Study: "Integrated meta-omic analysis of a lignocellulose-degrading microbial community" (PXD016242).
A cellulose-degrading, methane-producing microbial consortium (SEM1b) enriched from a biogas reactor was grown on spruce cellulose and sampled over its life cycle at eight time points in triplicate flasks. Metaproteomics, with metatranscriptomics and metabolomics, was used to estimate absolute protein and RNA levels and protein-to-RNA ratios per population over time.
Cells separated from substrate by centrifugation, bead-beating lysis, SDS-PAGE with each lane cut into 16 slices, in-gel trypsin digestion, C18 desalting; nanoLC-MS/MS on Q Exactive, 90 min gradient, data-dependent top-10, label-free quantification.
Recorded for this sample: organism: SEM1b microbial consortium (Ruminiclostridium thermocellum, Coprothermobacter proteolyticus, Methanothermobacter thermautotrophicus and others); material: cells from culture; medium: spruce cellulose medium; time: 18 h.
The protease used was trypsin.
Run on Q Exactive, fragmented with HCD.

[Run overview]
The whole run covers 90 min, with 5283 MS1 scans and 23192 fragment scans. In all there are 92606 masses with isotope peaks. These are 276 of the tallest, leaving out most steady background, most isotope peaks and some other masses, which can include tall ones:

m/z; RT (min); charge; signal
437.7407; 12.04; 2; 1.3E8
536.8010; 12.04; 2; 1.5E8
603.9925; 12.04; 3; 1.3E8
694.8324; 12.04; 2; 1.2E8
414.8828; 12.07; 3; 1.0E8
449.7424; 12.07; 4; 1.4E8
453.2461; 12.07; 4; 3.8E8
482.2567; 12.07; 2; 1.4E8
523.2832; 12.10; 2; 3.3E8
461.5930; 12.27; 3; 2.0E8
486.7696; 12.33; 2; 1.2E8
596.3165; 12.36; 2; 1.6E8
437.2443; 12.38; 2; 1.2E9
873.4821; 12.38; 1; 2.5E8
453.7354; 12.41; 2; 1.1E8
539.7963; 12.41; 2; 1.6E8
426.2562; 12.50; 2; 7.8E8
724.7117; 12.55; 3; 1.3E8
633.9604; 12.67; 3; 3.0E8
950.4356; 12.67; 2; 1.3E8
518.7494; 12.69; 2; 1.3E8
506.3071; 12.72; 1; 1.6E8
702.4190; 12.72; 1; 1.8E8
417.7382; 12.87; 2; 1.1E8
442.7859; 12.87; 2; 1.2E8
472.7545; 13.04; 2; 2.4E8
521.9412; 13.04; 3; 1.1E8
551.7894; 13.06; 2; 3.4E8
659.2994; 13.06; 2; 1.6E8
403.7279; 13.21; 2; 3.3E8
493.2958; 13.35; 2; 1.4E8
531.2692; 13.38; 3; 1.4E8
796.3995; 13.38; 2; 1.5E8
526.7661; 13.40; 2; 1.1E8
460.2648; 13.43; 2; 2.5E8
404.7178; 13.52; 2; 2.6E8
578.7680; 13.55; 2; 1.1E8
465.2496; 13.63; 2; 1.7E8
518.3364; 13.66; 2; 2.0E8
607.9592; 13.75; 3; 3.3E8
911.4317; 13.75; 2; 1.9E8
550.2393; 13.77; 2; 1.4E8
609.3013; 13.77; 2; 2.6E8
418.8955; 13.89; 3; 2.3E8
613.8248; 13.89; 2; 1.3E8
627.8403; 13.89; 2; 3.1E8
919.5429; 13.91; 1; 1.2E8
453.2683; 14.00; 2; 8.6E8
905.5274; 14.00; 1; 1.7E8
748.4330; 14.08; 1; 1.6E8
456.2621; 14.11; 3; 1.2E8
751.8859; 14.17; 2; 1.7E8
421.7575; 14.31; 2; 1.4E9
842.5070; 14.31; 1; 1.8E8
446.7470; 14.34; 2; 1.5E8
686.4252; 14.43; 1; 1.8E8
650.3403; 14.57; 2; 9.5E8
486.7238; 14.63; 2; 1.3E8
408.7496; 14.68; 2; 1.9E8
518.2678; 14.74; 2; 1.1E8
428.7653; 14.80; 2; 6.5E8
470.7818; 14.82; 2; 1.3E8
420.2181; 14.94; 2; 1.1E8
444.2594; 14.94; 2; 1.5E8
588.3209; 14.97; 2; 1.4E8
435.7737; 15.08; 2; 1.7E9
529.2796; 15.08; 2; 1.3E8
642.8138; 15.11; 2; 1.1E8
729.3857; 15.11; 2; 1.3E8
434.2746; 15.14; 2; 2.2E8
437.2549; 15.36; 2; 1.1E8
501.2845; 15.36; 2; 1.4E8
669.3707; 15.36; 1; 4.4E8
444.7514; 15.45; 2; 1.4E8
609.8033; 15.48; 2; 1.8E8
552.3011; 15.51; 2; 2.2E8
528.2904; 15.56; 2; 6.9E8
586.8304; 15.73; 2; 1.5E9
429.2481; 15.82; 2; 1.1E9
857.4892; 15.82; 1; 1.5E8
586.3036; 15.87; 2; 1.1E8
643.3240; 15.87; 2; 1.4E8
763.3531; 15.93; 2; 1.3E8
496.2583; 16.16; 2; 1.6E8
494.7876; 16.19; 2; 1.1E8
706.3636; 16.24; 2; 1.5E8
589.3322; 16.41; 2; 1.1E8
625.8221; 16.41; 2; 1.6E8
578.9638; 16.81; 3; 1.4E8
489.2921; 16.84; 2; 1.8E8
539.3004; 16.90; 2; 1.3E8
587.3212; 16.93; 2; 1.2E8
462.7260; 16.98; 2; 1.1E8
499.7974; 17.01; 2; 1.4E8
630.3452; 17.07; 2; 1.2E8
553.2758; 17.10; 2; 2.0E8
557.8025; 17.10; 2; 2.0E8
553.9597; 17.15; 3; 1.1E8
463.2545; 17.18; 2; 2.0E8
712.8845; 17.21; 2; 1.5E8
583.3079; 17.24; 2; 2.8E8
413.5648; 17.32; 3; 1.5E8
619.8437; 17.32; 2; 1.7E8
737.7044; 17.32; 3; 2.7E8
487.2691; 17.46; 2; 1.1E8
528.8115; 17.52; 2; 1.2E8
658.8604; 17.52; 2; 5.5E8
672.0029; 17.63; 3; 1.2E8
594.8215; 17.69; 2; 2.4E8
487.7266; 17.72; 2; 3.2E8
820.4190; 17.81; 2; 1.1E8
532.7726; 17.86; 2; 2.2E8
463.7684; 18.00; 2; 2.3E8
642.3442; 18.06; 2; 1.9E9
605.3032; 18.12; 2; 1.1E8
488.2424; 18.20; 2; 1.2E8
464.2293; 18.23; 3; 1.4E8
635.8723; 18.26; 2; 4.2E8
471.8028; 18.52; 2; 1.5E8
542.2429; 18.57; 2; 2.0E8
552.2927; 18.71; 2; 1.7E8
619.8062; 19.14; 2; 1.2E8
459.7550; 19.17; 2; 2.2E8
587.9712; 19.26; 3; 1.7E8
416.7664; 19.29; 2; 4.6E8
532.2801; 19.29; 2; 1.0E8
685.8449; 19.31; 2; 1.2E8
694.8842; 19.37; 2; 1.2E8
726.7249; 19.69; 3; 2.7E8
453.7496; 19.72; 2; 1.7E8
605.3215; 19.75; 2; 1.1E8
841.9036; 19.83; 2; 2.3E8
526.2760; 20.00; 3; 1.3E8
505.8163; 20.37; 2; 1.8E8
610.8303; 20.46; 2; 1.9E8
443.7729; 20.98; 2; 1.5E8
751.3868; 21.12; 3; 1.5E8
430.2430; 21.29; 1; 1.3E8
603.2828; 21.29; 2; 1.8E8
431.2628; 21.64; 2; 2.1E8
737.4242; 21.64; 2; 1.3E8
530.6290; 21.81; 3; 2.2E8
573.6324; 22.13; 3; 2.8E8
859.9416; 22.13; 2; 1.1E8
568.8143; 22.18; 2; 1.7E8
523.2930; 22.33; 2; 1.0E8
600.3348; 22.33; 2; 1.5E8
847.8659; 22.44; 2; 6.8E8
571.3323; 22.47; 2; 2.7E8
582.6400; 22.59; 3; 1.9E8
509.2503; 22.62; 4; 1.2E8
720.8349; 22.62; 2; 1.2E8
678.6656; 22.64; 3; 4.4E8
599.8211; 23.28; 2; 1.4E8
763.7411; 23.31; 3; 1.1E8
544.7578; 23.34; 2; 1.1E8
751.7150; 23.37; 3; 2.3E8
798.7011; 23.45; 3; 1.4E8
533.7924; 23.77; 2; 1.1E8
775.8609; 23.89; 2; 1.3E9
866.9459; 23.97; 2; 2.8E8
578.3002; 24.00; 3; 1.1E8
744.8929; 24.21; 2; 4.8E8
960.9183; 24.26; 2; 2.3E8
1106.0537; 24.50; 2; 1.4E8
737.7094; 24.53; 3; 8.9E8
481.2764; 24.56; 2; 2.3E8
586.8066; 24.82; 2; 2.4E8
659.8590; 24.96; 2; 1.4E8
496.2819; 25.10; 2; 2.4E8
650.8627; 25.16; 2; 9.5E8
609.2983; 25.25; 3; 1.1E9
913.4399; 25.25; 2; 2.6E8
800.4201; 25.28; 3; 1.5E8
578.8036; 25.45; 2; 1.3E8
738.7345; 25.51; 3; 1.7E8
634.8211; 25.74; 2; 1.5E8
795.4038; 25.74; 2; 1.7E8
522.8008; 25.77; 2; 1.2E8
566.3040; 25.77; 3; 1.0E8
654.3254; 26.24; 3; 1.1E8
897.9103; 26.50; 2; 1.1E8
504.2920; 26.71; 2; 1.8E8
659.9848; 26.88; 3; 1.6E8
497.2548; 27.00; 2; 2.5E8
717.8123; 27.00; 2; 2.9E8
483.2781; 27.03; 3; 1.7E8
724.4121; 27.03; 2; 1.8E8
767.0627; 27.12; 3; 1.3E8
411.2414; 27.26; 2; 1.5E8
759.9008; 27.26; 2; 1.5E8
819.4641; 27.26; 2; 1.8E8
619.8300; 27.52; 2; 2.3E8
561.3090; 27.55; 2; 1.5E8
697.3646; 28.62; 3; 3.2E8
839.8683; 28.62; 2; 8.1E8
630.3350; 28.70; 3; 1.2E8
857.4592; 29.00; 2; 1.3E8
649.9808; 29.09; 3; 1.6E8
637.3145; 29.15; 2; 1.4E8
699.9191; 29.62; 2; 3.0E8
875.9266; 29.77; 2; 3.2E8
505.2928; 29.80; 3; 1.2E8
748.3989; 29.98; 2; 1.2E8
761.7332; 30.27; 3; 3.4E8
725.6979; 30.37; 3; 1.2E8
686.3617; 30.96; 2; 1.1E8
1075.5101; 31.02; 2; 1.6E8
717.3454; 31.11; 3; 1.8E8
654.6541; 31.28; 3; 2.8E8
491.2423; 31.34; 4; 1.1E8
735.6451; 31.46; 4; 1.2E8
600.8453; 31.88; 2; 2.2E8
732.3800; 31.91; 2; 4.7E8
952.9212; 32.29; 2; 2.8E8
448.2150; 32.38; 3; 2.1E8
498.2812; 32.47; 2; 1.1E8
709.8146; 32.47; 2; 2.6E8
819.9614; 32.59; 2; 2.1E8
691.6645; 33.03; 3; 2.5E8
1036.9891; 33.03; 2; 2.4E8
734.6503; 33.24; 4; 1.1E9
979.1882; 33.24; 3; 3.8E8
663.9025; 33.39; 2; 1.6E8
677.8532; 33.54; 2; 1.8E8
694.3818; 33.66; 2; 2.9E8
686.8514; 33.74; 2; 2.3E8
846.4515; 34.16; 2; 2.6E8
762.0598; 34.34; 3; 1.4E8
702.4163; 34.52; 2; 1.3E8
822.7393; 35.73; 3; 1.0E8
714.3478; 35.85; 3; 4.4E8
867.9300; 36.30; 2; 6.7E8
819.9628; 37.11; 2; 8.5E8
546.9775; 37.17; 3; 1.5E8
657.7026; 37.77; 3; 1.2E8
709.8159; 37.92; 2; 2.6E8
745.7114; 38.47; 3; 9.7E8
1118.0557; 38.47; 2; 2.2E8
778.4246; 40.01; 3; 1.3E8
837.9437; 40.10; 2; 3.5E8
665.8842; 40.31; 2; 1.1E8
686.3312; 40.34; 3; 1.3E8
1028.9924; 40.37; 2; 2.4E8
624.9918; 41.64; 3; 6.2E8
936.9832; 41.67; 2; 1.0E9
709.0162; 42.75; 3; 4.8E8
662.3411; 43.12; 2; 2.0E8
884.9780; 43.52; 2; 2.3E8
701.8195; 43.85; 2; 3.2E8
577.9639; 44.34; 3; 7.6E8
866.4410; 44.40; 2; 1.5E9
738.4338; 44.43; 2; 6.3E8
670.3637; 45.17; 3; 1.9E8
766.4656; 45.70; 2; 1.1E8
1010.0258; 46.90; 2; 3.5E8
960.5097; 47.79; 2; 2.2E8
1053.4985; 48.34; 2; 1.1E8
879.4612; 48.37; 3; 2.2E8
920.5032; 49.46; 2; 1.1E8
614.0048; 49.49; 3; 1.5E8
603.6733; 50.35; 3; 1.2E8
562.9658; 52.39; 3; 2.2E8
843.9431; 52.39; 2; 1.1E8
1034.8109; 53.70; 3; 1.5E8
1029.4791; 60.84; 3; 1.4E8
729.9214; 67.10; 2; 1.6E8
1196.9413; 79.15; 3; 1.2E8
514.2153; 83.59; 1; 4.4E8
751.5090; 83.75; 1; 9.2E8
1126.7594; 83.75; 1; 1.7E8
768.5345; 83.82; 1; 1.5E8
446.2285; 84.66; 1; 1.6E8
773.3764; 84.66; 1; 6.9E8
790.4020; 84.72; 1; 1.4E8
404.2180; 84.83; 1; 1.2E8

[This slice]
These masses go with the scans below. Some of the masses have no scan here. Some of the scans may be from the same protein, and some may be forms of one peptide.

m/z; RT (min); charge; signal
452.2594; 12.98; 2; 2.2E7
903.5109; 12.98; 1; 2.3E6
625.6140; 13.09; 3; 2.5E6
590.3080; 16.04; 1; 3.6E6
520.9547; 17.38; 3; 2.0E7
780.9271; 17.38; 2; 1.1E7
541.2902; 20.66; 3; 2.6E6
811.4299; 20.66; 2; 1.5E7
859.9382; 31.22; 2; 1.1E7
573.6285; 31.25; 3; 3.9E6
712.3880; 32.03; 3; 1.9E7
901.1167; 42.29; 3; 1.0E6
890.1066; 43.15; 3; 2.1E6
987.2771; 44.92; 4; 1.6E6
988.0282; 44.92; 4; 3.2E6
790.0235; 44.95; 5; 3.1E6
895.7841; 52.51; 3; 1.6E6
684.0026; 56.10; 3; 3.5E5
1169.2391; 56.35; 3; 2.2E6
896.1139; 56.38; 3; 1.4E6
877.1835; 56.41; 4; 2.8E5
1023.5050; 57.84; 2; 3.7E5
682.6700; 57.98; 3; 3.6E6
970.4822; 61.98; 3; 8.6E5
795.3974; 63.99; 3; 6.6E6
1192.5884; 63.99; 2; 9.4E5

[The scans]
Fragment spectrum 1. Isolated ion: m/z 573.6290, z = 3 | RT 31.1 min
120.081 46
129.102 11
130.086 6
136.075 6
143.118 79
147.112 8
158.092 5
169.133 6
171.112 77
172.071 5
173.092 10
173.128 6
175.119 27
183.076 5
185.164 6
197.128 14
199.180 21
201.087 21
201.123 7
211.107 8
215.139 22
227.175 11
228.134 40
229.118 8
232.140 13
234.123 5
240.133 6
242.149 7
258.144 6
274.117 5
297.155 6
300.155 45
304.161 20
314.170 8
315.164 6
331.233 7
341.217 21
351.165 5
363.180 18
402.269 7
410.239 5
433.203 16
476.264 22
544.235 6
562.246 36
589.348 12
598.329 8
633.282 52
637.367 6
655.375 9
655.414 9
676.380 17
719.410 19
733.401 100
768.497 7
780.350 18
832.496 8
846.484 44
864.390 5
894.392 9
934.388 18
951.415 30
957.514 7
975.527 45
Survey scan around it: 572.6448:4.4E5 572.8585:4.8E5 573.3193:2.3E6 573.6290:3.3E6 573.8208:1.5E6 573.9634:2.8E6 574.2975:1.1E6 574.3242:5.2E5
Assignments:
ion	m/z
y1	175.12
y2	304.16
y3	433.20
y4	562.25
y5	633.28
y6	780.35
y7	894.39
y8	951.42
b2	228.13
b3	341.22
b6	655.38
y1-NH3	158.09
y4-H2O	544.24
y8-NH3	934.39
b2-NH3	211.11
b6-H2O	637.37
int SLG-H2O	240.13
int SLG	258.14
int LNS-H2O	297.16
int LNS	315.16
immonium F	120.08
Candidate: VQILNSLGNFAEEER
Confidence in the match: confident, 99%
Probable co-eluting peptide: AVEIGSLLMGR (2+, m/z 573.32): b2 171.11, y2 232.14, b3 300.16, y3 363.18, y4 476.26, y5 589.35, y6 676.38, y7 733.40, y8 846.48, y9 975.53

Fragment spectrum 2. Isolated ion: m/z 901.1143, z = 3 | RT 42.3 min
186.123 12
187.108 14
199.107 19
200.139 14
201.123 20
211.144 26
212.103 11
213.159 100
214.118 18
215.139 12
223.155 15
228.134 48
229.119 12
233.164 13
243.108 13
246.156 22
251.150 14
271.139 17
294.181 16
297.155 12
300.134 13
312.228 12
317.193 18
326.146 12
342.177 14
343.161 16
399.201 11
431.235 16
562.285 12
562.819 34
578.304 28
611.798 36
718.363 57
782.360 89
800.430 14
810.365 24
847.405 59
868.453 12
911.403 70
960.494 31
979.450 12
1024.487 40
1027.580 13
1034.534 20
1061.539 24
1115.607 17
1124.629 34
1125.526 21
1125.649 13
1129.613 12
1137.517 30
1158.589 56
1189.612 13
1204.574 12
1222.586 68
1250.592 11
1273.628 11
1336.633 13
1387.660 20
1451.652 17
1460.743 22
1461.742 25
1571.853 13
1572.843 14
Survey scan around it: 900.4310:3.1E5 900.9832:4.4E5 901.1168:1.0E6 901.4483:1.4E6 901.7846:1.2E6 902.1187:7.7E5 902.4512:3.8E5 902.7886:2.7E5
Assignments:
ion	m/z
y2	246.16
y3	317.19
y4	431.24
y5	578.30
y7	782.36
y8	911.40
y9	1024.49
y10	1125.53
y11	1222.59
y11^2	611.80
y12	1336.63
y13	1451.65
b2	213.16
b3	312.23
y7-CH4SO	718.36
y8-CH4SO	847.41
y9-CH4SO	960.49
y10-CH4SO	1061.54
y11-CH4SO	1158.59
y11-H2O	1204.57
y13-CH4SO	1387.66
b8-H2O	800.43
b10-H2O	1034.53
b14-H2O	1461.74
int VN-CO	186.12
int SV	187.11
int PT	199.11
int NP	212.10
int VN	214.12
int TL	215.14
int NGA	243.11
int VNG	271.14
int VNGA	342.18
Candidate: VIVNGATYFSVVDNPTLEGM[+15.9949]FNAAR
Confidence in the match: confident, 99%

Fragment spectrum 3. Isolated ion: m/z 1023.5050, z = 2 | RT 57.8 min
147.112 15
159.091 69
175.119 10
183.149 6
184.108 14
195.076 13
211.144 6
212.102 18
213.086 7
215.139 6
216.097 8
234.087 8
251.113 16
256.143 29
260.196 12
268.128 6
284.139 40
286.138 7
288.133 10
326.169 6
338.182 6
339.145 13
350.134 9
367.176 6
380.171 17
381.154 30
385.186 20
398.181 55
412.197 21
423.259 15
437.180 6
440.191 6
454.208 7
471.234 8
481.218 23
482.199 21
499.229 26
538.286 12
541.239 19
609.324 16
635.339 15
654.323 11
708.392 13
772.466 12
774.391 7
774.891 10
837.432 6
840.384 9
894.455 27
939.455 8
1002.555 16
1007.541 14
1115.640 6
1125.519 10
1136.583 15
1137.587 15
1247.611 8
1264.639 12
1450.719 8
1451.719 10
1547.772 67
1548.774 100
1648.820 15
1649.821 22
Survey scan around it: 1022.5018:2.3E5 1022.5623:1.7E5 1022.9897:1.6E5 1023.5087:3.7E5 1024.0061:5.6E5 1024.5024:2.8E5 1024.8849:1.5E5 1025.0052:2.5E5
Assignments:
ion	m/z
y1	147.11
y2	260.20
y3	423.26
y4	538.29
y5	609.32
y6	708.39
y7	837.43
y8	894.46
y9	1007.54
y10	1136.58
y11	1264.64
y12	1450.72
y13	1547.77
y13^2	774.39
y14	1648.82
b2	212.10
b3	398.18
b4	499.23
y11-NH3	1247.61
b2-NH3	195.08
b3-H2O	380.17
b3-NH3	381.15
b4-H2O	481.22
b4-NH3	482.20
a2	184.11
a4	471.23
int PW-CO	256.14
int GEV-H2O	268.13
int PW	284.14
int GEV	286.14
int WT	288.13
int ADY	350.13
int PWT-H2O	367.18
int PWT	385.19
int PWQ	412.20
int PWQE	541.24
int PWQEL	654.32
immonium W	159.09
y13^2 13C	774.89
y10 13C	1137.59
y12 13C	1451.72
y13 13C	1548.77
y14 13C	1649.82
Candidate: NPWTPWQELGEVADYLK
Confidence in the match: confident, 99%

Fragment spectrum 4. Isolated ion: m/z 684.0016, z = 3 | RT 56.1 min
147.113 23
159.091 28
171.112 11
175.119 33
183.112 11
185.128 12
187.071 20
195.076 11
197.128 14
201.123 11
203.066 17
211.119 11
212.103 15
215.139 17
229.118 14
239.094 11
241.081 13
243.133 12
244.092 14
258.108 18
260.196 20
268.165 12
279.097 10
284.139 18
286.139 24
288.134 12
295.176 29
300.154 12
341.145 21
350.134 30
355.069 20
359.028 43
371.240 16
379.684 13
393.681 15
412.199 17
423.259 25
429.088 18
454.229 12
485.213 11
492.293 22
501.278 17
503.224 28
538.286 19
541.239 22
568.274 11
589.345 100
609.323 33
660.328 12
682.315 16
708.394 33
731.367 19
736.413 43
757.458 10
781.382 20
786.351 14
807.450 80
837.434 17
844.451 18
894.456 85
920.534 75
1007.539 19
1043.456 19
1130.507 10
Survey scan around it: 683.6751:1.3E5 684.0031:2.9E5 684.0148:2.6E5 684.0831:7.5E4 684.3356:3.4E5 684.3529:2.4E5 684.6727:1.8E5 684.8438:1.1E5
Relative to scan 3, the neutral mass is about 3.99 Da heavier. Shared peaks include scan 3's y2, y3, y4, y5, y6, y7, y8 and y9. Moved by the same mass: scan 3's b4 to 503.22.
Assignments:
ion	m/z
y1	147.11
y2	260.20
y3	423.26
y4	538.29
y5	609.32
y6	708.39
y7	837.43
y8	894.46
y9	1007.54
b2	212.10
b4	503.22
b6	786.35
b8	1043.46
b2-NH3	195.08
b4-H2O	485.21
int GEV	286.14
int ELG	300.15
int ADY	350.13
int PWQ	412.20
int PWQE	541.24
immonium W	159.09
Candidate: NPW[+3.9949]TPWQELGEVADYLK
Confidence in the match: fairly confident, 85%
Runners-up: anything else (doubtful, 15%)

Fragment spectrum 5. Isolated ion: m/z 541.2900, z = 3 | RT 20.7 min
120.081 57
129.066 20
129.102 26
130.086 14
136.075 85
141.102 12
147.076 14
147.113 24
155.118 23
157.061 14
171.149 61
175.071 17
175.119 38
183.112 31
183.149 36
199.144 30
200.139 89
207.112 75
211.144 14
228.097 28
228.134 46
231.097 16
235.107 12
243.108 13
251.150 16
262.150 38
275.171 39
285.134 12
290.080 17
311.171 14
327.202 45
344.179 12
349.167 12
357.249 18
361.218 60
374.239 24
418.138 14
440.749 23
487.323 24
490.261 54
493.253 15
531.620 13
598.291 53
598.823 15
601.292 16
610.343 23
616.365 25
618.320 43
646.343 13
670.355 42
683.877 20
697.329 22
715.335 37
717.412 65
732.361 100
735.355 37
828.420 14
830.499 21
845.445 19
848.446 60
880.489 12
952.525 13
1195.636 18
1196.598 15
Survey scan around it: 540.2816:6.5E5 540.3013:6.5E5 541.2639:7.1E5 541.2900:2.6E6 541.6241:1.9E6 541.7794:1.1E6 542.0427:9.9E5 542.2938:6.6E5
Assignments:
ion	m/z
y1	175.12
y2	262.15
y3	361.22
y4	490.26
y5	618.32
y6	732.36
y7	845.45
y10	1196.60
b2	199.14
b3	327.20
y5-NH3	601.29
y6-NH3	715.34
y7-NH3	828.42
a2	171.15
immonium Y	136.08
Candidate: VVQVTSYINQEVSR
Confidence in the match: confident, 99%

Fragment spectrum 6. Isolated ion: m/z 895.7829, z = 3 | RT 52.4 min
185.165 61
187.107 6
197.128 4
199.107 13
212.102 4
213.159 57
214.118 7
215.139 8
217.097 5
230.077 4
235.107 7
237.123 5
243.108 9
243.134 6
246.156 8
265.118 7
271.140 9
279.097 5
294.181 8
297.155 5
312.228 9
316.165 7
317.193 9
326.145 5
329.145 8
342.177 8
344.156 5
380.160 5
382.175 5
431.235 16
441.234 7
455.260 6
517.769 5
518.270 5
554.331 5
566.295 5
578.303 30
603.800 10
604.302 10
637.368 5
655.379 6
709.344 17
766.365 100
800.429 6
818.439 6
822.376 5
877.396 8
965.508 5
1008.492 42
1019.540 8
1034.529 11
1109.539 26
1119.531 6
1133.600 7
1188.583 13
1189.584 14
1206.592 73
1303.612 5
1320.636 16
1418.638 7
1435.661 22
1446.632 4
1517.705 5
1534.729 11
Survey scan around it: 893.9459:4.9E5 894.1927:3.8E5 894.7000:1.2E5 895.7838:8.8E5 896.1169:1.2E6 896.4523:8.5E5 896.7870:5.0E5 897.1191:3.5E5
Against scan 2, this peptide measures about 15.99 Da lighter. Shared peaks include scan 2's b2, b3, y2, y3, y4 and y5. Shifted by that mass, divided by the ion's charge: scan 2's y7 to 766.37, y9 to 1008.49, y10 to 1109.54, y11 to 1206.59, y11^2 to 603.80.
Assignments:
ion	m/z
y2	246.16
y3	317.19
y4	431.24
y5	578.30
y6	709.34
y7	766.37
y9	1008.49
y10	1109.54
y11	1206.59
y11^2	603.80
y12	1320.64
y13	1435.66
y14	1534.73
b2	213.16
b3	312.23
b6	554.33
b7	655.38
b8	818.44
b9	965.51
y8-H2O	877.40
y11-H2O	1188.58
y12-NH3	1303.61
y13-NH3	1418.64
y14-NH3	1517.71
b7-H2O	637.37
b8-H2O	800.43
b10-H2O	1034.53
b11-H2O	1133.60
a2	185.17
int SV	187.11
int TL-H2O	197.13
int PT	199.11
int NP	212.10
int VN	214.12
int TL	215.14
int FS-H2O	217.10
int DN	230.08
int FS	235.11
int TY-CO	237.12
int NGA	243.11
int LE	243.13
int TY	265.12
int VNG	271.14
int VDN	329.15
int VNGA	342.18
int NGAT	344.16
int PTLE	441.23
y11^2 13C	604.30
y11-H2O 13C	1189.58
Candidate: VIVNGATYFSVVDNPTLEGMFNAAR
Confidence in the match: confident, 99%

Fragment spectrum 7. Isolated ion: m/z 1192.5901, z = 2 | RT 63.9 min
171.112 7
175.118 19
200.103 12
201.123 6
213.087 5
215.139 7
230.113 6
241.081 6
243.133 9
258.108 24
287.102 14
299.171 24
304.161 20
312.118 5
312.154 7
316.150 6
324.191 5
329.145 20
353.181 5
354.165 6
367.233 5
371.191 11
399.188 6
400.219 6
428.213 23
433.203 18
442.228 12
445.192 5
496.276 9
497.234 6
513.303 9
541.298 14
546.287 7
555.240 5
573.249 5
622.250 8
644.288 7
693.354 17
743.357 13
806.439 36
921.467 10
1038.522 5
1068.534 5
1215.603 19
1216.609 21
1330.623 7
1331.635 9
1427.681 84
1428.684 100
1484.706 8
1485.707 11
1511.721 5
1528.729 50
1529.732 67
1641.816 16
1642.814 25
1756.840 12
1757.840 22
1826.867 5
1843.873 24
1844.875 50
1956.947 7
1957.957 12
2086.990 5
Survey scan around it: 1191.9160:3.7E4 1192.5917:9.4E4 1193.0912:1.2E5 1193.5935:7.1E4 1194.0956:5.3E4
Assignments:
ion	m/z
y1	175.12
y2	304.16
y3	433.20
y4	546.29
y5	693.35
y6	806.44
y7	921.47
y8	1068.53
y9	1215.60
y10	1330.62
y11	1427.68
y12	1528.73
y13	1641.82
y14	1756.84
y15	1843.87
y16	1956.95
b2	171.11
b3	299.17
b4	428.21
b5	541.30
b7	743.36
a4	400.22
a5	513.30
int AQ	200.10
int LS	201.12
int PD	213.09
int IT	215.14
int QE-CO	230.11
int EL	243.13
int QE	258.11
int LSD	316.15
int AQE	329.15
int QEL-H2O	353.18
int QEL	371.19
int AQEL	442.23
int ELSD	445.19
int PDFFD	622.25
y9 13C	1216.61
y10 13C	1331.64
y11 13C	1428.68
y12 13C	1529.73
y13 13C	1642.81
y14 13C	1757.84
y15 13C	1844.88
y16 13C	1957.96
Candidate: VAQELSDITPDFFDIFIEER
Confidence in the match: confident, 99%

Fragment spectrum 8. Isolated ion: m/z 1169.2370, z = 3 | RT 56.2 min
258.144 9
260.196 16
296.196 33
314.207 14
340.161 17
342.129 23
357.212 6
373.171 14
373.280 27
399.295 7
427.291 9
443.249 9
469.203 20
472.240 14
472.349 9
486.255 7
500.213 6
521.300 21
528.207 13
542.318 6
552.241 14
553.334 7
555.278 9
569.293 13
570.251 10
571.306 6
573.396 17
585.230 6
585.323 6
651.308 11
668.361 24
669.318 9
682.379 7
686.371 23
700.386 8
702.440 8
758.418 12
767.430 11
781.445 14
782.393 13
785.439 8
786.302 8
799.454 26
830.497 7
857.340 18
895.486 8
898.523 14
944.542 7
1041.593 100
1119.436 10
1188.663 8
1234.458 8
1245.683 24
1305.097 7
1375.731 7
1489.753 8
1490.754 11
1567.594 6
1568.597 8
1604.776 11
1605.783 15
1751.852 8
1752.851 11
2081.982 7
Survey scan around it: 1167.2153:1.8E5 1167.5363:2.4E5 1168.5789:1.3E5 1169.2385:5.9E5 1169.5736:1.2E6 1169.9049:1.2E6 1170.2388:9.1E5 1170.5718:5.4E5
Assignments:
ion	m/z
y2	260.20
y3	373.28
y4	472.35
y5	573.40
y6	702.44
y7	830.50
y8	944.54
y9	1041.59
y9^2	521.30
y10	1188.66
y11	1245.68
y13	1489.75
y14	1604.78
y15	1751.85
b3	314.21
b4	427.29
b5	542.32
b7	686.37
b8	799.45
b9	898.52
b3-H2O	296.20
b7-H2O	668.36
b8-H2O	781.45
a4	399.30
int SGI	258.14
int PNQ	340.16
int PDE	342.13
int SGIV	357.21
int IDSG	373.17
int TLID	443.25
int PNQE	469.20
int PDEW	528.21
int PNQET	570.25
int PDEWG	585.23
int PNQETV	669.32
y13 13C	1490.75
y14 13C	1605.78
y15 13C	1752.85
Candidate: VTLIDSGIVPDEWGSNAFDDEGFPNQETVLIK
Confidence in the match: confident, 99%

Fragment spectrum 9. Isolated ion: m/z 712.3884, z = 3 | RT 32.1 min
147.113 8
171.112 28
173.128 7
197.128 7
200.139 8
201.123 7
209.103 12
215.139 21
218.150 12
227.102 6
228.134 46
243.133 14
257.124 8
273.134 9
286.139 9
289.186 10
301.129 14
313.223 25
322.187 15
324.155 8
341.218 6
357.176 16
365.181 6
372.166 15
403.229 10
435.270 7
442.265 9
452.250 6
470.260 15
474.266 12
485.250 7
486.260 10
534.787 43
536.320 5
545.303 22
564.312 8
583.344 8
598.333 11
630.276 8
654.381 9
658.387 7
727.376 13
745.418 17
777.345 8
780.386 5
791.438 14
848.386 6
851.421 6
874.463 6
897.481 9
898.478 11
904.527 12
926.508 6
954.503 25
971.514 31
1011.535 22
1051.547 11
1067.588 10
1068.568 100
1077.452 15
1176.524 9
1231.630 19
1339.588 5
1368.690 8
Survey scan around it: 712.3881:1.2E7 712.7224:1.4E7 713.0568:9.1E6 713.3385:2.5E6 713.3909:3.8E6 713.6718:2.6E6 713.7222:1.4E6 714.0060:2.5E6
Assignments:
ion	m/z
y1	147.11
y2	218.15
y3	289.19
y4	403.23
y5	474.27
y6	545.30
y7	658.39
y8	745.42
y9	874.46
y10	971.51
y10^2	486.26
y11	1068.57
y11^2	534.79
y12	1231.63
y13	1368.69
y20^2	1011.54
b2	171.11
b3	228.13
b4	341.22
b5	470.26
b6	583.34
b9	904.53
b10	1067.59
y2-NH3	201.12
y11-NH3	1051.55
b5-H2O	452.25
a3	200.14
a4	313.22
a5	442.27
int AH	209.10
int LE-CO	215.14
int PE	227.10
int LE	243.13
int AAN	257.12
int HY-CO	273.13
int HY	301.13
int LAH	322.19
int PPE	324.16
int GGLE	357.18
int AHY	372.17
int LLAH	435.27
int LAHY	485.25
Candidate: IGGLELLAHYPPESLAANAAK
Confidence in the match: confident, 99%

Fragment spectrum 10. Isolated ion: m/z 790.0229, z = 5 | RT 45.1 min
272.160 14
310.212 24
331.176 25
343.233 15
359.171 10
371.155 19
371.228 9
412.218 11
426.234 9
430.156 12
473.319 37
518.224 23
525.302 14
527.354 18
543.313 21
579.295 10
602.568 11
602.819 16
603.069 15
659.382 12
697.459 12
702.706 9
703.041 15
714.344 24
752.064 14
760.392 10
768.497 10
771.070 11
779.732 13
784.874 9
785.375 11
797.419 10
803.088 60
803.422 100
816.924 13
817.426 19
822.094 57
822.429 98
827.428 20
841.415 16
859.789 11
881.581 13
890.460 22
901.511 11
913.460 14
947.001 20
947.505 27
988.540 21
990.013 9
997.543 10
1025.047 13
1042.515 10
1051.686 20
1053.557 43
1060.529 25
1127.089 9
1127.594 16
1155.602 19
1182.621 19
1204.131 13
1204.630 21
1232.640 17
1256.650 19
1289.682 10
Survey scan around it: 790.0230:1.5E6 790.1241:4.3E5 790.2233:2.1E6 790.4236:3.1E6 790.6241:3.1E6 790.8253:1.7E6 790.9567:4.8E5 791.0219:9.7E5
Assignments:
ion	m/z
y4	473.32
y6	659.38
y8	901.51
y9	988.54
y11	1182.62
y15^2	816.92
y16^2	890.46
y17^2	947.00
y19^2	1025.05
y20^2	1053.56
y20^3	702.71
y21^2	1127.09
y22^2	1155.60
y23^2	1204.13
y23^3	803.09
y24^2	1232.64
y24^3	822.09
y25^3	859.79
b3	272.16
b4	371.23
b6	543.31
b10	913.46
b11	1060.53
b13	1256.65
b6-H2O	525.30
b11-H2O	1042.52
a4	343.23
int PVI	310.21
int GPGF	359.17
int PSGE	371.16
int PSGEF	518.22
y20^3 13C	703.04
y23^3 13C	803.42
y15^2 13C	817.43
y24^3 13C	822.43
y17^2 13C	947.51
y21^2 13C	1127.59
y23^2 13C	1204.63
Candidate: LSAVTAPSGEFPVILGPGFGGVIFHEAIGHSLEADGIRK
Confidence in the match: confident, 99%

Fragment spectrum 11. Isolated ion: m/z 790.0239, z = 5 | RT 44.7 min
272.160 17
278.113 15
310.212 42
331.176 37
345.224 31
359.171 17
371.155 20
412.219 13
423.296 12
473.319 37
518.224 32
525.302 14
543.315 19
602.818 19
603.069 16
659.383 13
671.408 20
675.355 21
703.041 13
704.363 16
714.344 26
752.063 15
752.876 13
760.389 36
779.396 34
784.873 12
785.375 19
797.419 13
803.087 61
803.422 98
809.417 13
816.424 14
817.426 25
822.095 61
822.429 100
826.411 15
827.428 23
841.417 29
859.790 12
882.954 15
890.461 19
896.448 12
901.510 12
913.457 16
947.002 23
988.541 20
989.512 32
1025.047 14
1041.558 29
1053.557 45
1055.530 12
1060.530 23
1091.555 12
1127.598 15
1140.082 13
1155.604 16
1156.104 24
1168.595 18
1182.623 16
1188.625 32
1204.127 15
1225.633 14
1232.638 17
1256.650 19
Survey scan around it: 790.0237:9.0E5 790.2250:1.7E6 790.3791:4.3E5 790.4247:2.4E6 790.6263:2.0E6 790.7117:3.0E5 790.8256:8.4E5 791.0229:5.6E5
The same precursor as scan 10 and at about the same time. Shared peaks include that scan's y19^2, y20^2, y22^2, y23^2, y23^3, y24^2, y24^3 and y25^3.
Assignments:
ion	m/z
y4	473.32
y6	659.38
y8	901.51
y9	988.54
y11	1182.62
y16^2	890.46
y17^2	947.00
y19^2	1025.05
y20^2	1053.56
y22^2	1155.60
y23^2	1204.13
y23^3	803.09
y24^2	1232.64
y24^3	822.10
y25^3	859.79
b3	272.16
b6	543.32
b10	913.46
b11	1060.53
b13	1256.65
y13-NH3^2	675.36
b6-H2O	525.30
int PVI	310.21
int GPGF	359.17
int PSGE	371.16
int PVIL	423.30
int PSGEF	518.22
y23^3 13C	803.42
y24^3 13C	822.43
y22^2 13C	1156.10
Candidate: LSAVTAPSGEFPVILGPGFGGVIFHEAIGHSLEADGIRK
Confidence in the match: fairly confident, 90%

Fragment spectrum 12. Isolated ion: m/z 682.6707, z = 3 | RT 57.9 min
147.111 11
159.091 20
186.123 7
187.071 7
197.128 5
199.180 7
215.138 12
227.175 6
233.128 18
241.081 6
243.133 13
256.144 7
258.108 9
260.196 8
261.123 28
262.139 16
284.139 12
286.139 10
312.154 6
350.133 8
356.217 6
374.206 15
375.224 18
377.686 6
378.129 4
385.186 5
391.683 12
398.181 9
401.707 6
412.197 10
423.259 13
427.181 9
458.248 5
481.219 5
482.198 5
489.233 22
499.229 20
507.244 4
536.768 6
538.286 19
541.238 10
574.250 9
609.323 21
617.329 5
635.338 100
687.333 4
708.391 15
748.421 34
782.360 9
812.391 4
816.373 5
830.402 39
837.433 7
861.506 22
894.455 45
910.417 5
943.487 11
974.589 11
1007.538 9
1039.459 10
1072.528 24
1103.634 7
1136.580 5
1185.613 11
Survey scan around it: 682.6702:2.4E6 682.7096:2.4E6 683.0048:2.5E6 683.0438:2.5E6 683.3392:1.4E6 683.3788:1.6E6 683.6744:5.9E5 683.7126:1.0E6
Same neutral mass as scan 3, at another charge and at about the same time. Recurring here: scan 3's y3, y4, y5, y6, y7, y8, y9 and y10.
Assignments:
ion	m/z
y1	147.11
y2	260.20
y3	423.26
y4	538.29
y5	609.32
y6	708.39
y7	837.43
y8	894.46
y9	1007.54
y10	1136.58
b3	398.18
b4	499.23
b6	782.36
b7	910.42
b8	1039.46
b4-H2O	481.22
b4-NH3	482.20
int GEV	286.14
int ADY	350.13
int PWT	385.19
int PWQ	412.20
int PWQE	541.24
immonium W	159.09
Candidate: NPWTPWQELGEVADYLK
Confidence in the match: confident, 99%

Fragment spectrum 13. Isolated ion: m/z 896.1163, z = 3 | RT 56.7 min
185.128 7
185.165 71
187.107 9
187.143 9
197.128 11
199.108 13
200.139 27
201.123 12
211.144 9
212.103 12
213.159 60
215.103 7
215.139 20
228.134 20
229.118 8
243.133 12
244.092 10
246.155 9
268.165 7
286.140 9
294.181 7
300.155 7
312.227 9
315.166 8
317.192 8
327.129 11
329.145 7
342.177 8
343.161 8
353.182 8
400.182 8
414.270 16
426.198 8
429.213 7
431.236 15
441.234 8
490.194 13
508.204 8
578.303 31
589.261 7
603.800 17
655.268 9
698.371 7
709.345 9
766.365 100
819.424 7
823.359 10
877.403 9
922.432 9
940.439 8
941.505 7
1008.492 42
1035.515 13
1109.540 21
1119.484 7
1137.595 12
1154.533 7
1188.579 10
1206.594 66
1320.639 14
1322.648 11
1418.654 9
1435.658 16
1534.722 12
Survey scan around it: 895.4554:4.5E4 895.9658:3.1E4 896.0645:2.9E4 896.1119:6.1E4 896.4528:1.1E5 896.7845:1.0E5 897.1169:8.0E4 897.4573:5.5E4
Against scan 6, the neutral mass is about 1.00 Da heavier. The peaks in common include scan 6's y7, y9, y10, y11, y11^2, y12, y13 and y14. Moved by the same mass: scan 6's b8 to 819.42.
Assignments:
ion	m/z
y2	246.16
y3	317.19
y4	431.24
y5	578.30
y6	709.35
y7	766.37
y9	1008.49
y10	1109.54
y11	1206.59
y11^2	603.80
y12	1320.64
y13	1435.66
y14	1534.72
b2	213.16
b3	312.23
b8	819.42
y8-H2O	877.40
y11-H2O	1188.58
b10-H2O	1035.52
a2	185.17
int SV	187.11
int TL-CO	187.14
int TL-H2O	197.13
int PT	199.11
int NP	212.10
int VN[+0.9840]	215.10
int TL	215.14
int LE	243.13
int N[+0.9840]GA	244.09
int LEG	300.16
int DNP	327.13
int VDN	329.15
int VN[+0.9840]GA	343.16
int VDNP	426.20
int PTLE	441.23
Candidate: VIVN[+0.9840]GATYFSVVDNPTLEGMFNAAR
Confidence in the match: leaning, 80%
Runners-up: VIVNGATYFSVVDNPTLEGMFNAAR with an M+1 precursor (doubtful, 5%)

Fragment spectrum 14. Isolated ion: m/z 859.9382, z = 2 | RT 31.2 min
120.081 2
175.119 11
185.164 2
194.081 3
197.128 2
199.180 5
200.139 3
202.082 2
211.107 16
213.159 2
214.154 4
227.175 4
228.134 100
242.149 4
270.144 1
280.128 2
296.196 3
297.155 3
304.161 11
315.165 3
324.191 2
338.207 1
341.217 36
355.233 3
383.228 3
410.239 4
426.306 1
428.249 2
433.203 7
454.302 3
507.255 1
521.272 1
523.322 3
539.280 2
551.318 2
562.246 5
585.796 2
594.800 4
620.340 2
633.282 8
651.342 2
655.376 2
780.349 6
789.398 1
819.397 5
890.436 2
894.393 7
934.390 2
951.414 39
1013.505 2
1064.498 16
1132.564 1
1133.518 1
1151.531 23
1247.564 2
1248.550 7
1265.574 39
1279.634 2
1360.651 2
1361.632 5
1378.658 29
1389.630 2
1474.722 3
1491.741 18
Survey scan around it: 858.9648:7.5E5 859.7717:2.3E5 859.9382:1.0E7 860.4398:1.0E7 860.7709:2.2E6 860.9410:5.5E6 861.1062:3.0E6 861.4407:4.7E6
Same neutral mass as scan 1, at another charge and at about the same time. Shared peaks include that scan's y1, y2, y3, y4, y5, y6, y7 and y8.
Assignments:
ion	m/z
y1	175.12
y2	304.16
y3	433.20
y4	562.25
y5	633.28
y6	780.35
y7	894.39
y8	951.41
y9	1064.50
y10	1151.53
y11	1265.57
y12	1378.66
y13	1491.74
b2	228.13
b3	341.22
b4	454.30
b6	655.38
y8-NH3	934.39
y10-H2O	1133.52
y11-H2O	1247.56
y11-NH3	1248.55
y12-H2O	1360.65
y12-NH3	1361.63
y13-NH3	1474.72
b2-NH3	211.11
b3-NH3	324.19
b5-NH3	551.32
a2	200.14
a4	426.31
int IL-CO	199.18
int NS	202.08
int QI-CO	214.15
int IL	227.18
int QI	242.15
int LNS-H2O	297.16
int LNS	315.17
int QIL	355.23
int ILNS	428.25
immonium F	120.08
Candidate: VQILNSLGNFAEEER
Confidence in the match: confident, 99%

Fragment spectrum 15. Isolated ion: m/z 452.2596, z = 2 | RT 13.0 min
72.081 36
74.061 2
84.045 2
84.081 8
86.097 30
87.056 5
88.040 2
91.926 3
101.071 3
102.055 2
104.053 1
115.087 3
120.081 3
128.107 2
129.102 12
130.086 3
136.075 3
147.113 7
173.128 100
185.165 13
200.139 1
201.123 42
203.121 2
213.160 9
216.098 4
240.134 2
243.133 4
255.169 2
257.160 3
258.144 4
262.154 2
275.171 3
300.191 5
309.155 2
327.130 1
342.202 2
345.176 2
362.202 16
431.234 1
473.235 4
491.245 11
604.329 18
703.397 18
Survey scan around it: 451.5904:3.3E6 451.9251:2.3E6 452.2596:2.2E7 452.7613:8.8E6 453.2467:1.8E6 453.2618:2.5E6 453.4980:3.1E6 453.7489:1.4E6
Assignments:
ion	m/z
y1	147.11
y2	275.17
y3	362.20
y4	491.25
y5	604.33
y6	703.40
b2	201.12
b3	300.19
y1-H2O	129.10
y1-NH3	130.09
y2-H2O	257.16
y2-NH3	258.14
y3-NH3	345.18
y4-H2O	473.24
a2	173.13
int LV-CO	185.17
int LV	213.16
int SQ	216.10
int LE	243.13
int VLE	342.20
immonium V	72.08
immonium E-H2O	84.05
immonium K-NH3	84.08
immonium L/I	86.10
immonium Q	101.07
immonium E	102.06
Candidate: SLVLESQK
Confidence in the match: confident, 99%

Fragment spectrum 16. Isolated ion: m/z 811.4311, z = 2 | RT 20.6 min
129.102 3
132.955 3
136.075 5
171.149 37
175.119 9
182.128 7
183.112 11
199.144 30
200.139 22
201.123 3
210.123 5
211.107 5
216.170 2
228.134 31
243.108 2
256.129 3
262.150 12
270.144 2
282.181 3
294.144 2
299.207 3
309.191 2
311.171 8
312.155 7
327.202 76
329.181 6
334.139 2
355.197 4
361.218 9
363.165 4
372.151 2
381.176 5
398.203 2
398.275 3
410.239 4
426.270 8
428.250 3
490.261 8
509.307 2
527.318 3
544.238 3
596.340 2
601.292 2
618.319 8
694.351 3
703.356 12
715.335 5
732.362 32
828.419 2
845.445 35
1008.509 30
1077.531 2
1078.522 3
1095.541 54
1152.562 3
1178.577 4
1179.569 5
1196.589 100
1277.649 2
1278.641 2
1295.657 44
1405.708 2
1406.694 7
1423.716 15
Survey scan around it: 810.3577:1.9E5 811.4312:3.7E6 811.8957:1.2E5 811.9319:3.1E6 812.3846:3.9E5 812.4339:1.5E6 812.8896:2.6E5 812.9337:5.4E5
The same neutral mass as scan 5, in a different charge state and at about the same time. The peaks in common include scan 5's y1, y2, y3, y4, y5, y6, y7 and y10.
Assignments:
ion	m/z
y1	175.12
y2	262.15
y3	361.22
y4	490.26
y5	618.32
y6	732.36
y7	845.45
y8	1008.51
y9	1095.54
y10	1196.59
y11	1295.66
y12	1423.72
b2	199.14
b3	327.20
b4	426.27
b5	527.32
y5-NH3	601.29
y6-NH3	715.34
y7-NH3	828.42
y9-H2O	1077.53
y9-NH3	1078.52
y10-H2O	1178.58
y10-NH3	1179.57
y11-H2O	1277.65
y11-NH3	1278.64
y12-H2O	1405.71
y12-NH3	1406.69
y12-H2O^2	703.36
b3-H2O	309.19
b5-H2O	509.31
b6-H2O	596.34
a2	171.15
a3	299.21
a4	398.28
int VT-H2O	183.11
int VQ-CO	200.14
int VT	201.12
int VQ	228.13
int NQ	243.11
int QVT-H2O	311.17
int QVT	329.18
int NQE	372.15
int VQVT	428.25
immonium Y	136.08
Candidate: VVQVTSYINQEVSR
Confidence in the match: confident, 99%

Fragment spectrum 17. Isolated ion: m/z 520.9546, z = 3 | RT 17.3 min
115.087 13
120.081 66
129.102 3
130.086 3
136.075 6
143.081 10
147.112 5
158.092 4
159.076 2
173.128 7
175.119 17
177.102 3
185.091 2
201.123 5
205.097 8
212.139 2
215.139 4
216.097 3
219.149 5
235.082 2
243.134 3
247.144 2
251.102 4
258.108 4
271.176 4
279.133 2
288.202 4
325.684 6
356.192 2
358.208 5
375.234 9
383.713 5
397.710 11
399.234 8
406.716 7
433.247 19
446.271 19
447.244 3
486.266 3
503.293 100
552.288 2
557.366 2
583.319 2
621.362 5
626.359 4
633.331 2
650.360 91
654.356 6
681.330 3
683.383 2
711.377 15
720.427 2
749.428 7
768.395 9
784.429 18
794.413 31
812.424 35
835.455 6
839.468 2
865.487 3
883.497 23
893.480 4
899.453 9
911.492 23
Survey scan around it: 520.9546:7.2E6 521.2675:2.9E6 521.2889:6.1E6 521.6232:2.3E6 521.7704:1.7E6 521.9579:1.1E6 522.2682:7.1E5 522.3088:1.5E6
Assignments:
ion	m/z
y1	175.12
y2	288.20
y3	375.23
y4	446.27
y5	503.29
y6	650.36
y6^2	325.68
y7	749.43
b2	243.13
b3	399.23
b5	583.32
b6	654.36
b7	711.38
b7^2	356.19
b8	812.42
b8^2	406.72
b9	911.49
y1-NH3	158.09
y2-NH3	271.18
y3-NH3	358.21
y5-NH3	486.27
y6-NH3	633.33
b8-H2O	794.41
b8-H2O^2	397.71
b9-H2O	893.48
b9-H2O^2	447.24
a2	215.14
a6	626.36
a7	683.38
a9	883.50
int SA	159.08
int TV-CO	173.13
int FG-CO	177.10
int PS	185.09
int TV	201.12
int FG	205.10
int SAG	216.10
int VF-CO	219.15
int VF	247.14
immonium F	120.08
Candidate: LERPSAGTVFGASLR
Confidence in the match: confident, 99%
Probable co-eluting peptide: AADYTM[+15.9949]LIK (2+, m/z 521.27): b2 143.08, y1 147.11, b3 258.11, y5 621.36, y6 784.43, y7 899.45

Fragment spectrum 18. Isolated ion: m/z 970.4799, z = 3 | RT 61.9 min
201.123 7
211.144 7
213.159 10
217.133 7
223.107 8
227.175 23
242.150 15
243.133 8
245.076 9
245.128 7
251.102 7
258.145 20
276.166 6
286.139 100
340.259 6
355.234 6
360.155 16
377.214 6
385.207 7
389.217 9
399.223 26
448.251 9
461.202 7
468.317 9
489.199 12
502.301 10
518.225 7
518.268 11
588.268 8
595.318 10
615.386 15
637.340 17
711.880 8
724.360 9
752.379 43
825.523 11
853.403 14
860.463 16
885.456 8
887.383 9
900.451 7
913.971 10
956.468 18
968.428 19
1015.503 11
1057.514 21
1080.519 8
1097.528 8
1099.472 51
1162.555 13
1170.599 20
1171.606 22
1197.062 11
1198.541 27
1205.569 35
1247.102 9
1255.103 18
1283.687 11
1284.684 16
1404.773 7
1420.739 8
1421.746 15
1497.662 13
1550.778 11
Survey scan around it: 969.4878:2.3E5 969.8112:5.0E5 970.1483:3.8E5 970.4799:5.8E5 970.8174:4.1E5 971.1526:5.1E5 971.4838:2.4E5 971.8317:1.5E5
Assignments:
ion	m/z
y5	518.27
y7	752.38
y9	956.47
y10	1057.51
y11	1170.60
y12	1283.69
y13	1420.74
b3	286.14
b4	399.22
a3	258.15
y11 13C	1171.61
y12 13C	1284.68
y13 13C	1421.75
Candidate: DGILVSYMSDYLEHLLTGFPHTANGR with an M+3 precursor
Confidence in the match: fairly confident, 90%

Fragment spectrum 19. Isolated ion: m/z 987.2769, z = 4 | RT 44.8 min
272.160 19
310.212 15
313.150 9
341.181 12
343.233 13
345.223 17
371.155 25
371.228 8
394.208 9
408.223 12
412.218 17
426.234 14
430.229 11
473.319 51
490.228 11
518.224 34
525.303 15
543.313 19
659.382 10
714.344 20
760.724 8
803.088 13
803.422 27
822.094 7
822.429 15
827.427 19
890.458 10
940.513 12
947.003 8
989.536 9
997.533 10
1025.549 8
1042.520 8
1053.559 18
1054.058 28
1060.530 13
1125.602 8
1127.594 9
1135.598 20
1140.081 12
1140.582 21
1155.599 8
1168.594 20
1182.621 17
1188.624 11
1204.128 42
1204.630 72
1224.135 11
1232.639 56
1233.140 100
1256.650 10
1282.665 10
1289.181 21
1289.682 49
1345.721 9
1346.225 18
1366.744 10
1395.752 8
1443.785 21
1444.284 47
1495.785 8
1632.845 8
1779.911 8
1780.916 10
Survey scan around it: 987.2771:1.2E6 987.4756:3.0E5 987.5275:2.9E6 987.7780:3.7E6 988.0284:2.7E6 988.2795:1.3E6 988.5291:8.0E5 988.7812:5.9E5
Same neutral mass as scan 10, at another charge and at about the same time. Recurring here: that scan's y16^2, y17^2, y20^2, y22^2, y23^2, y23^3, y24^2 and y24^3.
Assignments:
ion	m/z
y4	473.32
y6	659.38
y10	1125.60
y11	1182.62
y13	1366.74
y14	1495.79
y15	1632.85
y16	1779.91
y16^2	890.46
y17^2	947.00
y20^2	1053.56
y22^2	1155.60
y23^2	1204.13
y23^3	803.09
y24^2	1232.64
y24^3	822.09
y25^2	1289.18
y26^2	1345.72
y28^2	1443.79
b3	272.16
b4	371.23
b6	543.31
b11	1060.53
b13	1256.65
y24-NH3^2	1224.14
b6-H2O	525.30
b11-H2O	1042.52
a4	343.23
int PVI	310.21
int APSG	313.15
int PSGE	371.16
int PSGEF	518.22
y23^3 13C	803.42
y24^3 13C	822.43
y20^2 13C	1054.06
y23^2 13C	1204.63
y24^2 13C	1233.14
y25^2 13C	1289.68
y26^2 13C	1346.23
y28^2 13C	1444.28
y16 13C	1780.92
Candidate: LSAVTAPSGEFPVILGPGFGGVIFHEAIGHSLEADGIRK
Confidence in the match: confident, 99%

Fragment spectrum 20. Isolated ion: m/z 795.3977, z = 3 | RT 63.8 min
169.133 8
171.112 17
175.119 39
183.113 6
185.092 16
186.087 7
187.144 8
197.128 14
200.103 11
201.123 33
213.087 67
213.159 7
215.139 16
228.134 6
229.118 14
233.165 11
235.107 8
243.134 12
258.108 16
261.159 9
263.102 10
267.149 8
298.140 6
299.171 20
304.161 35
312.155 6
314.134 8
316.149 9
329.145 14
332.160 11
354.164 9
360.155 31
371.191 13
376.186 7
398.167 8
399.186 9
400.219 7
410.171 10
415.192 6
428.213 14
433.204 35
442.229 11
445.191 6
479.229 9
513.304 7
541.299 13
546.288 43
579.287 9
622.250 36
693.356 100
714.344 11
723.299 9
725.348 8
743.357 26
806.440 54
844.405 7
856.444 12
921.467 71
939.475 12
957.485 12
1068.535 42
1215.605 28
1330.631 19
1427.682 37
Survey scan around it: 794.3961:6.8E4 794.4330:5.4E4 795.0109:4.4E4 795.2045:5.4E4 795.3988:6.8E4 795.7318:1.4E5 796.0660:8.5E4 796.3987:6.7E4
Same neutral mass as scan 7, in a different charge state and at about the same time. Recurring here: that scan's y4, y5, y6, y7, y8, y9, y10 and y11.
Assignments:
ion	m/z
y1	175.12
y2	304.16
y3	433.20
y4	546.29
y5	693.36
y6	806.44
y7	921.47
y8	1068.54
y9	1215.61
y10	1330.63
y11	1427.68
y11^2	714.34
b2	171.11
b3	299.17
b4	428.21
b5	541.30
b7	743.36
b8	856.44
b9	957.49
y3-H2O	415.19
b7-H2O	725.35
b9-H2O	939.48
a4	400.22
a5	513.30
int LS-H2O	183.11
int PD-CO	185.09
int IT-CO	187.14
int IT-H2O	197.13
int AQ	200.10
int LS	201.12
int PD	213.09
int IT	215.14
int DI	229.12
int IF-CO	233.17
int DF-CO	235.11
int EL	243.13
int QE	258.11
int IF	261.16
int DF	263.10
int LSD-H2O	298.14
int TPD	314.13
int LSD	316.15
int AQE	329.15
int PDF	360.16
int QEL	371.19
int FDI	376.19
int DFF	410.17
int AQEL	442.23
int ELSD	445.19
int PDFFD	622.25
Candidate: VAQELSDITPDFFDIFIEER
Confidence in the match: fairly confident, 90%

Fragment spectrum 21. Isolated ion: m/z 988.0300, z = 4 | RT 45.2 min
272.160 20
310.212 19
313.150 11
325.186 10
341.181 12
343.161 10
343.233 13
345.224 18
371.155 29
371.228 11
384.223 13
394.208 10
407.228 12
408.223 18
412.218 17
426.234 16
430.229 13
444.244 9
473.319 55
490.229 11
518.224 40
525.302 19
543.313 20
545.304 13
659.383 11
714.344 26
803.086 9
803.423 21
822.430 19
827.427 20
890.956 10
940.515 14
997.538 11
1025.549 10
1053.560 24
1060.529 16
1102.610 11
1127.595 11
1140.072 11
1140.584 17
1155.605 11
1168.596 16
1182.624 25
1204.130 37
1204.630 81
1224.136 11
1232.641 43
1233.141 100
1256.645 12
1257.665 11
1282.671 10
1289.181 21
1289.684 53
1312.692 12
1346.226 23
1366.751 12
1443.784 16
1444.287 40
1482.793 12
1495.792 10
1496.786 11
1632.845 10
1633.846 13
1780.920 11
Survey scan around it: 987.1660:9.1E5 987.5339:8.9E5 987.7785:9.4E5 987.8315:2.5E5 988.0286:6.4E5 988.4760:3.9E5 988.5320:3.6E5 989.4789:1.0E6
Assignments:
ion	m/z
y4	473.32
y6	659.38
y11	1182.62
y13	1366.75
y14	1495.79
y15	1632.85
y20^2	1053.56
y22^2	1155.61
y23^2	1204.13
y23^3	803.09
y24^2	1232.64
y25^2	1289.18
y28^2	1443.78
b3	272.16
b4	371.23
b6	543.31
b11	1060.53
b13	1256.65
y24-NH3^2	1224.14
b6-H2O	525.30
a4	343.23
int PVI	310.21
int APSG	313.15
int LGPG	325.19
int PSGE	371.16
int PSGEF	518.22
y23^3 13C	803.42
y23^2 13C	1204.63
y24^2 13C	1233.14
y25^2 13C	1289.68
y28^2 13C	1444.29
y14 13C	1496.79
y15 13C	1633.85
Candidate: LSAVTAPSGEFPVILGPGFGGVIFHEAIGHSLEADGIRK with an M+3 precursor
Confidence in the match: fairly confident, 90%

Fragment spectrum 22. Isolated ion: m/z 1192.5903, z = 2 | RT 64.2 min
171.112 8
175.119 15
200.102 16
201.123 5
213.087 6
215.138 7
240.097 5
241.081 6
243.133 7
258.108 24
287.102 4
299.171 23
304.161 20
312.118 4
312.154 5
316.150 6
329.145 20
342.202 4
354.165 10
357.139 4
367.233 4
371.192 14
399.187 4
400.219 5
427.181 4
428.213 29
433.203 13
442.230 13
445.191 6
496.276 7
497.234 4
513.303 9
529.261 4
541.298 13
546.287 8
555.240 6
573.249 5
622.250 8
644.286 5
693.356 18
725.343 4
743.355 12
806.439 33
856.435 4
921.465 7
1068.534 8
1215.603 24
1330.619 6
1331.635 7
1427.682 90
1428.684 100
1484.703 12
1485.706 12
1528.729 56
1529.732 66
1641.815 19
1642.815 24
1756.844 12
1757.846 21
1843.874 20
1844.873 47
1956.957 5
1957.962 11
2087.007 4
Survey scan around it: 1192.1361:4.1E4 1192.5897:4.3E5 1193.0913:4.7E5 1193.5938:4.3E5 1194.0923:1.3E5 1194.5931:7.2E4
The same precursor as scan 7 and at about the same time. Recurring here: scan 7's y9, y10, y11, y12, y13, y14, y15 and y16.
Assignments:
ion	m/z
y1	175.12
y2	304.16
y3	433.20
y4	546.29
y5	693.36
y6	806.44
y7	921.47
y8	1068.53
y9	1215.60
y10	1330.62
y11	1427.68
y12	1528.73
y13	1641.82
y14	1756.84
y15	1843.87
y16	1956.96
b2	171.11
b3	299.17
b4	428.21
b5	541.30
b7	743.36
b8	856.44
y4-NH3	529.26
b7-H2O	725.34
a4	400.22
a5	513.30
int AQ	200.10
int LS	201.12
int PD	213.09
int IT	215.14
int QE-H2O	240.10
int EL	243.13
int QE	258.11
int LSD	316.15
int AQE	329.15
int QEL	371.19
int AQEL	442.23
int ELSD	445.19
int PDFFD	622.25
y11 13C	1428.68
y12 13C	1529.73
y13 13C	1642.82
y14 13C	1757.85
y16 13C	1957.96
Candidate: VAQELSDITPDFFDIFIEER
Confidence in the match: confident, 99%

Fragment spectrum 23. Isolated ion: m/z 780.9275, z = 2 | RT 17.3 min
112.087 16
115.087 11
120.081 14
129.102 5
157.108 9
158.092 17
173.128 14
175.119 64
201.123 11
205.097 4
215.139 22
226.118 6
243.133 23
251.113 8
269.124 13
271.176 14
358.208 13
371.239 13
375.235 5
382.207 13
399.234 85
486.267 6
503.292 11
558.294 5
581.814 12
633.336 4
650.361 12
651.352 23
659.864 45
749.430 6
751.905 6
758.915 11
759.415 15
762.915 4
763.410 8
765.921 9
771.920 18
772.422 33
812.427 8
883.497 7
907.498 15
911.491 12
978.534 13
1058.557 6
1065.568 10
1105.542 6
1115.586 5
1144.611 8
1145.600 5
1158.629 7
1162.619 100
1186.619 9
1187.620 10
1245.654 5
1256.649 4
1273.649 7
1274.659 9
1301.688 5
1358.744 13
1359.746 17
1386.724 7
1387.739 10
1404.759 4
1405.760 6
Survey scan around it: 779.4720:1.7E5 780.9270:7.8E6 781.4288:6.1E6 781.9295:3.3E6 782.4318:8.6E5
Same neutral mass as scan 17, in a different charge state and at about the same time. Recurring here: that scan's b3, b8, b9, y1, y3, y5, y6 and y7.
Assignments:
ion	m/z
y1	175.12
y3	375.24
y5	503.29
y6	650.36
y7	749.43
y9	907.50
y10	978.53
y11	1065.57
y12	1162.62
y12^2	581.81
y13^2	659.86
b2	243.13
b3	399.23
b8	812.43
b9	911.49
b10	1058.56
b11	1115.59
b11^2	558.29
b12	1186.62
b13	1273.65
b14	1386.72
y1-H2O	157.11
y1-NH3	158.09
y2-NH3	271.18
y3-NH3	358.21
y5-NH3	486.27
y6-NH3	633.34
y12-H2O	1144.61
y12-NH3	1145.60
y13-NH3	1301.69
y13-NH3^2	651.35
b3-NH3	382.21
a2	215.14
a3	371.24
a9	883.50
a12	1158.63
a13	1245.65
a14	1358.74
precursor-H2O^2	771.92
int TV-CO	173.13
int TV	201.12
int FG	205.10
immonium R-NH3	112.09
immonium F	120.08
precursor-H2O^2 13C	772.42
b12 13C	1187.62
b13 13C	1274.66
a14 13C	1359.75
b14 13C	1387.74
Candidate: LERPSAGTVFGASLR
Confidence in the match: confident, 99%

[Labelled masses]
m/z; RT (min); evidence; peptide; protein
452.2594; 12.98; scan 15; SLVLESQK; tldD
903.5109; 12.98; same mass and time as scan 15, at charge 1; SLVLESQK; tldD
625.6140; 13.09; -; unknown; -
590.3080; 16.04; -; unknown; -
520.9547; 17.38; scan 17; LERPSAGTVFGASLR; tldD
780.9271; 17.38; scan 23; LERPSAGTVFGASLR; tldD
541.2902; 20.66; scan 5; VVQVTSYINQEVSR; tldD
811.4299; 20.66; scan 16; VVQVTSYINQEVSR; tldD
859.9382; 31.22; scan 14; VQILNSLGNFAEEER; tldD
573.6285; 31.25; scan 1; VQILNSLGNFAEEER; tldD
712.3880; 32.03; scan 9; IGGLELLAHYPPESLAANAAK; tldD
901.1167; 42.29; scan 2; VIVNGATYFSVVDNPTLEGM[+15.9949]FNAAR; tldD
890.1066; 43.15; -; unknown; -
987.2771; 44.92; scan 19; LSAVTAPSGEFPVILGPGFGGVIFHEAIGHSLEADGIRK; tldD
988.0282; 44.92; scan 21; LSAVTAPSGEFPVILGPGFGGVIFHEAIGHSLEADGIRK with an M+3 precursor; tldD
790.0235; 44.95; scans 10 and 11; LSAVTAPSGEFPVILGPGFGGVIFHEAIGHSLEADGIRK; tldD
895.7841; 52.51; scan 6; VIVNGATYFSVVDNPTLEGMFNAAR; tldD
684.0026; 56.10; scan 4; NPW[+3.9949]TPWQELGEVADYLK; tldD
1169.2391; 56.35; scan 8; VTLIDSGIVPDEWGSNAFDDEGFPNQETVLIK; tldD
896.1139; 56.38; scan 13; VIVN[+0.9840]GATYFSVVDNPTLEGMFNAAR (uncertain); tldD
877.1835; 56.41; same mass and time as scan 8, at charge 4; VTLIDSGIVPDEWGSNAFDDEGFPNQETVLIK; tldD
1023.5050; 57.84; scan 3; NPWTPWQELGEVADYLK; tldD
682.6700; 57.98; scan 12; NPWTPWQELGEVADYLK; tldD
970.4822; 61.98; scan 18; DGILVSYMSDYLEHLLTGFPHTANGR with an M+3 precursor; tldD
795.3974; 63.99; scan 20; VAQELSDITPDFFDIFIEER; tldD
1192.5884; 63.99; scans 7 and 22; VAQELSDITPDFFDIFIEER; tldD

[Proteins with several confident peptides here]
- Scans 1, 2, 3, 4, 5, 6, 7, 8, 9, 10, 11, 12, 13, 14, 15, 16, 17, 18, 19, 20, 21, 22 and 23: 11 peptides of TldD protein (tldD, B5Y9Y2, Coprothermobacter proteolyticus). These scans cover residues 10-29, 33-80, 109-125, 138-166, 193-213, 219-257 and 275-332 of its 461 residues.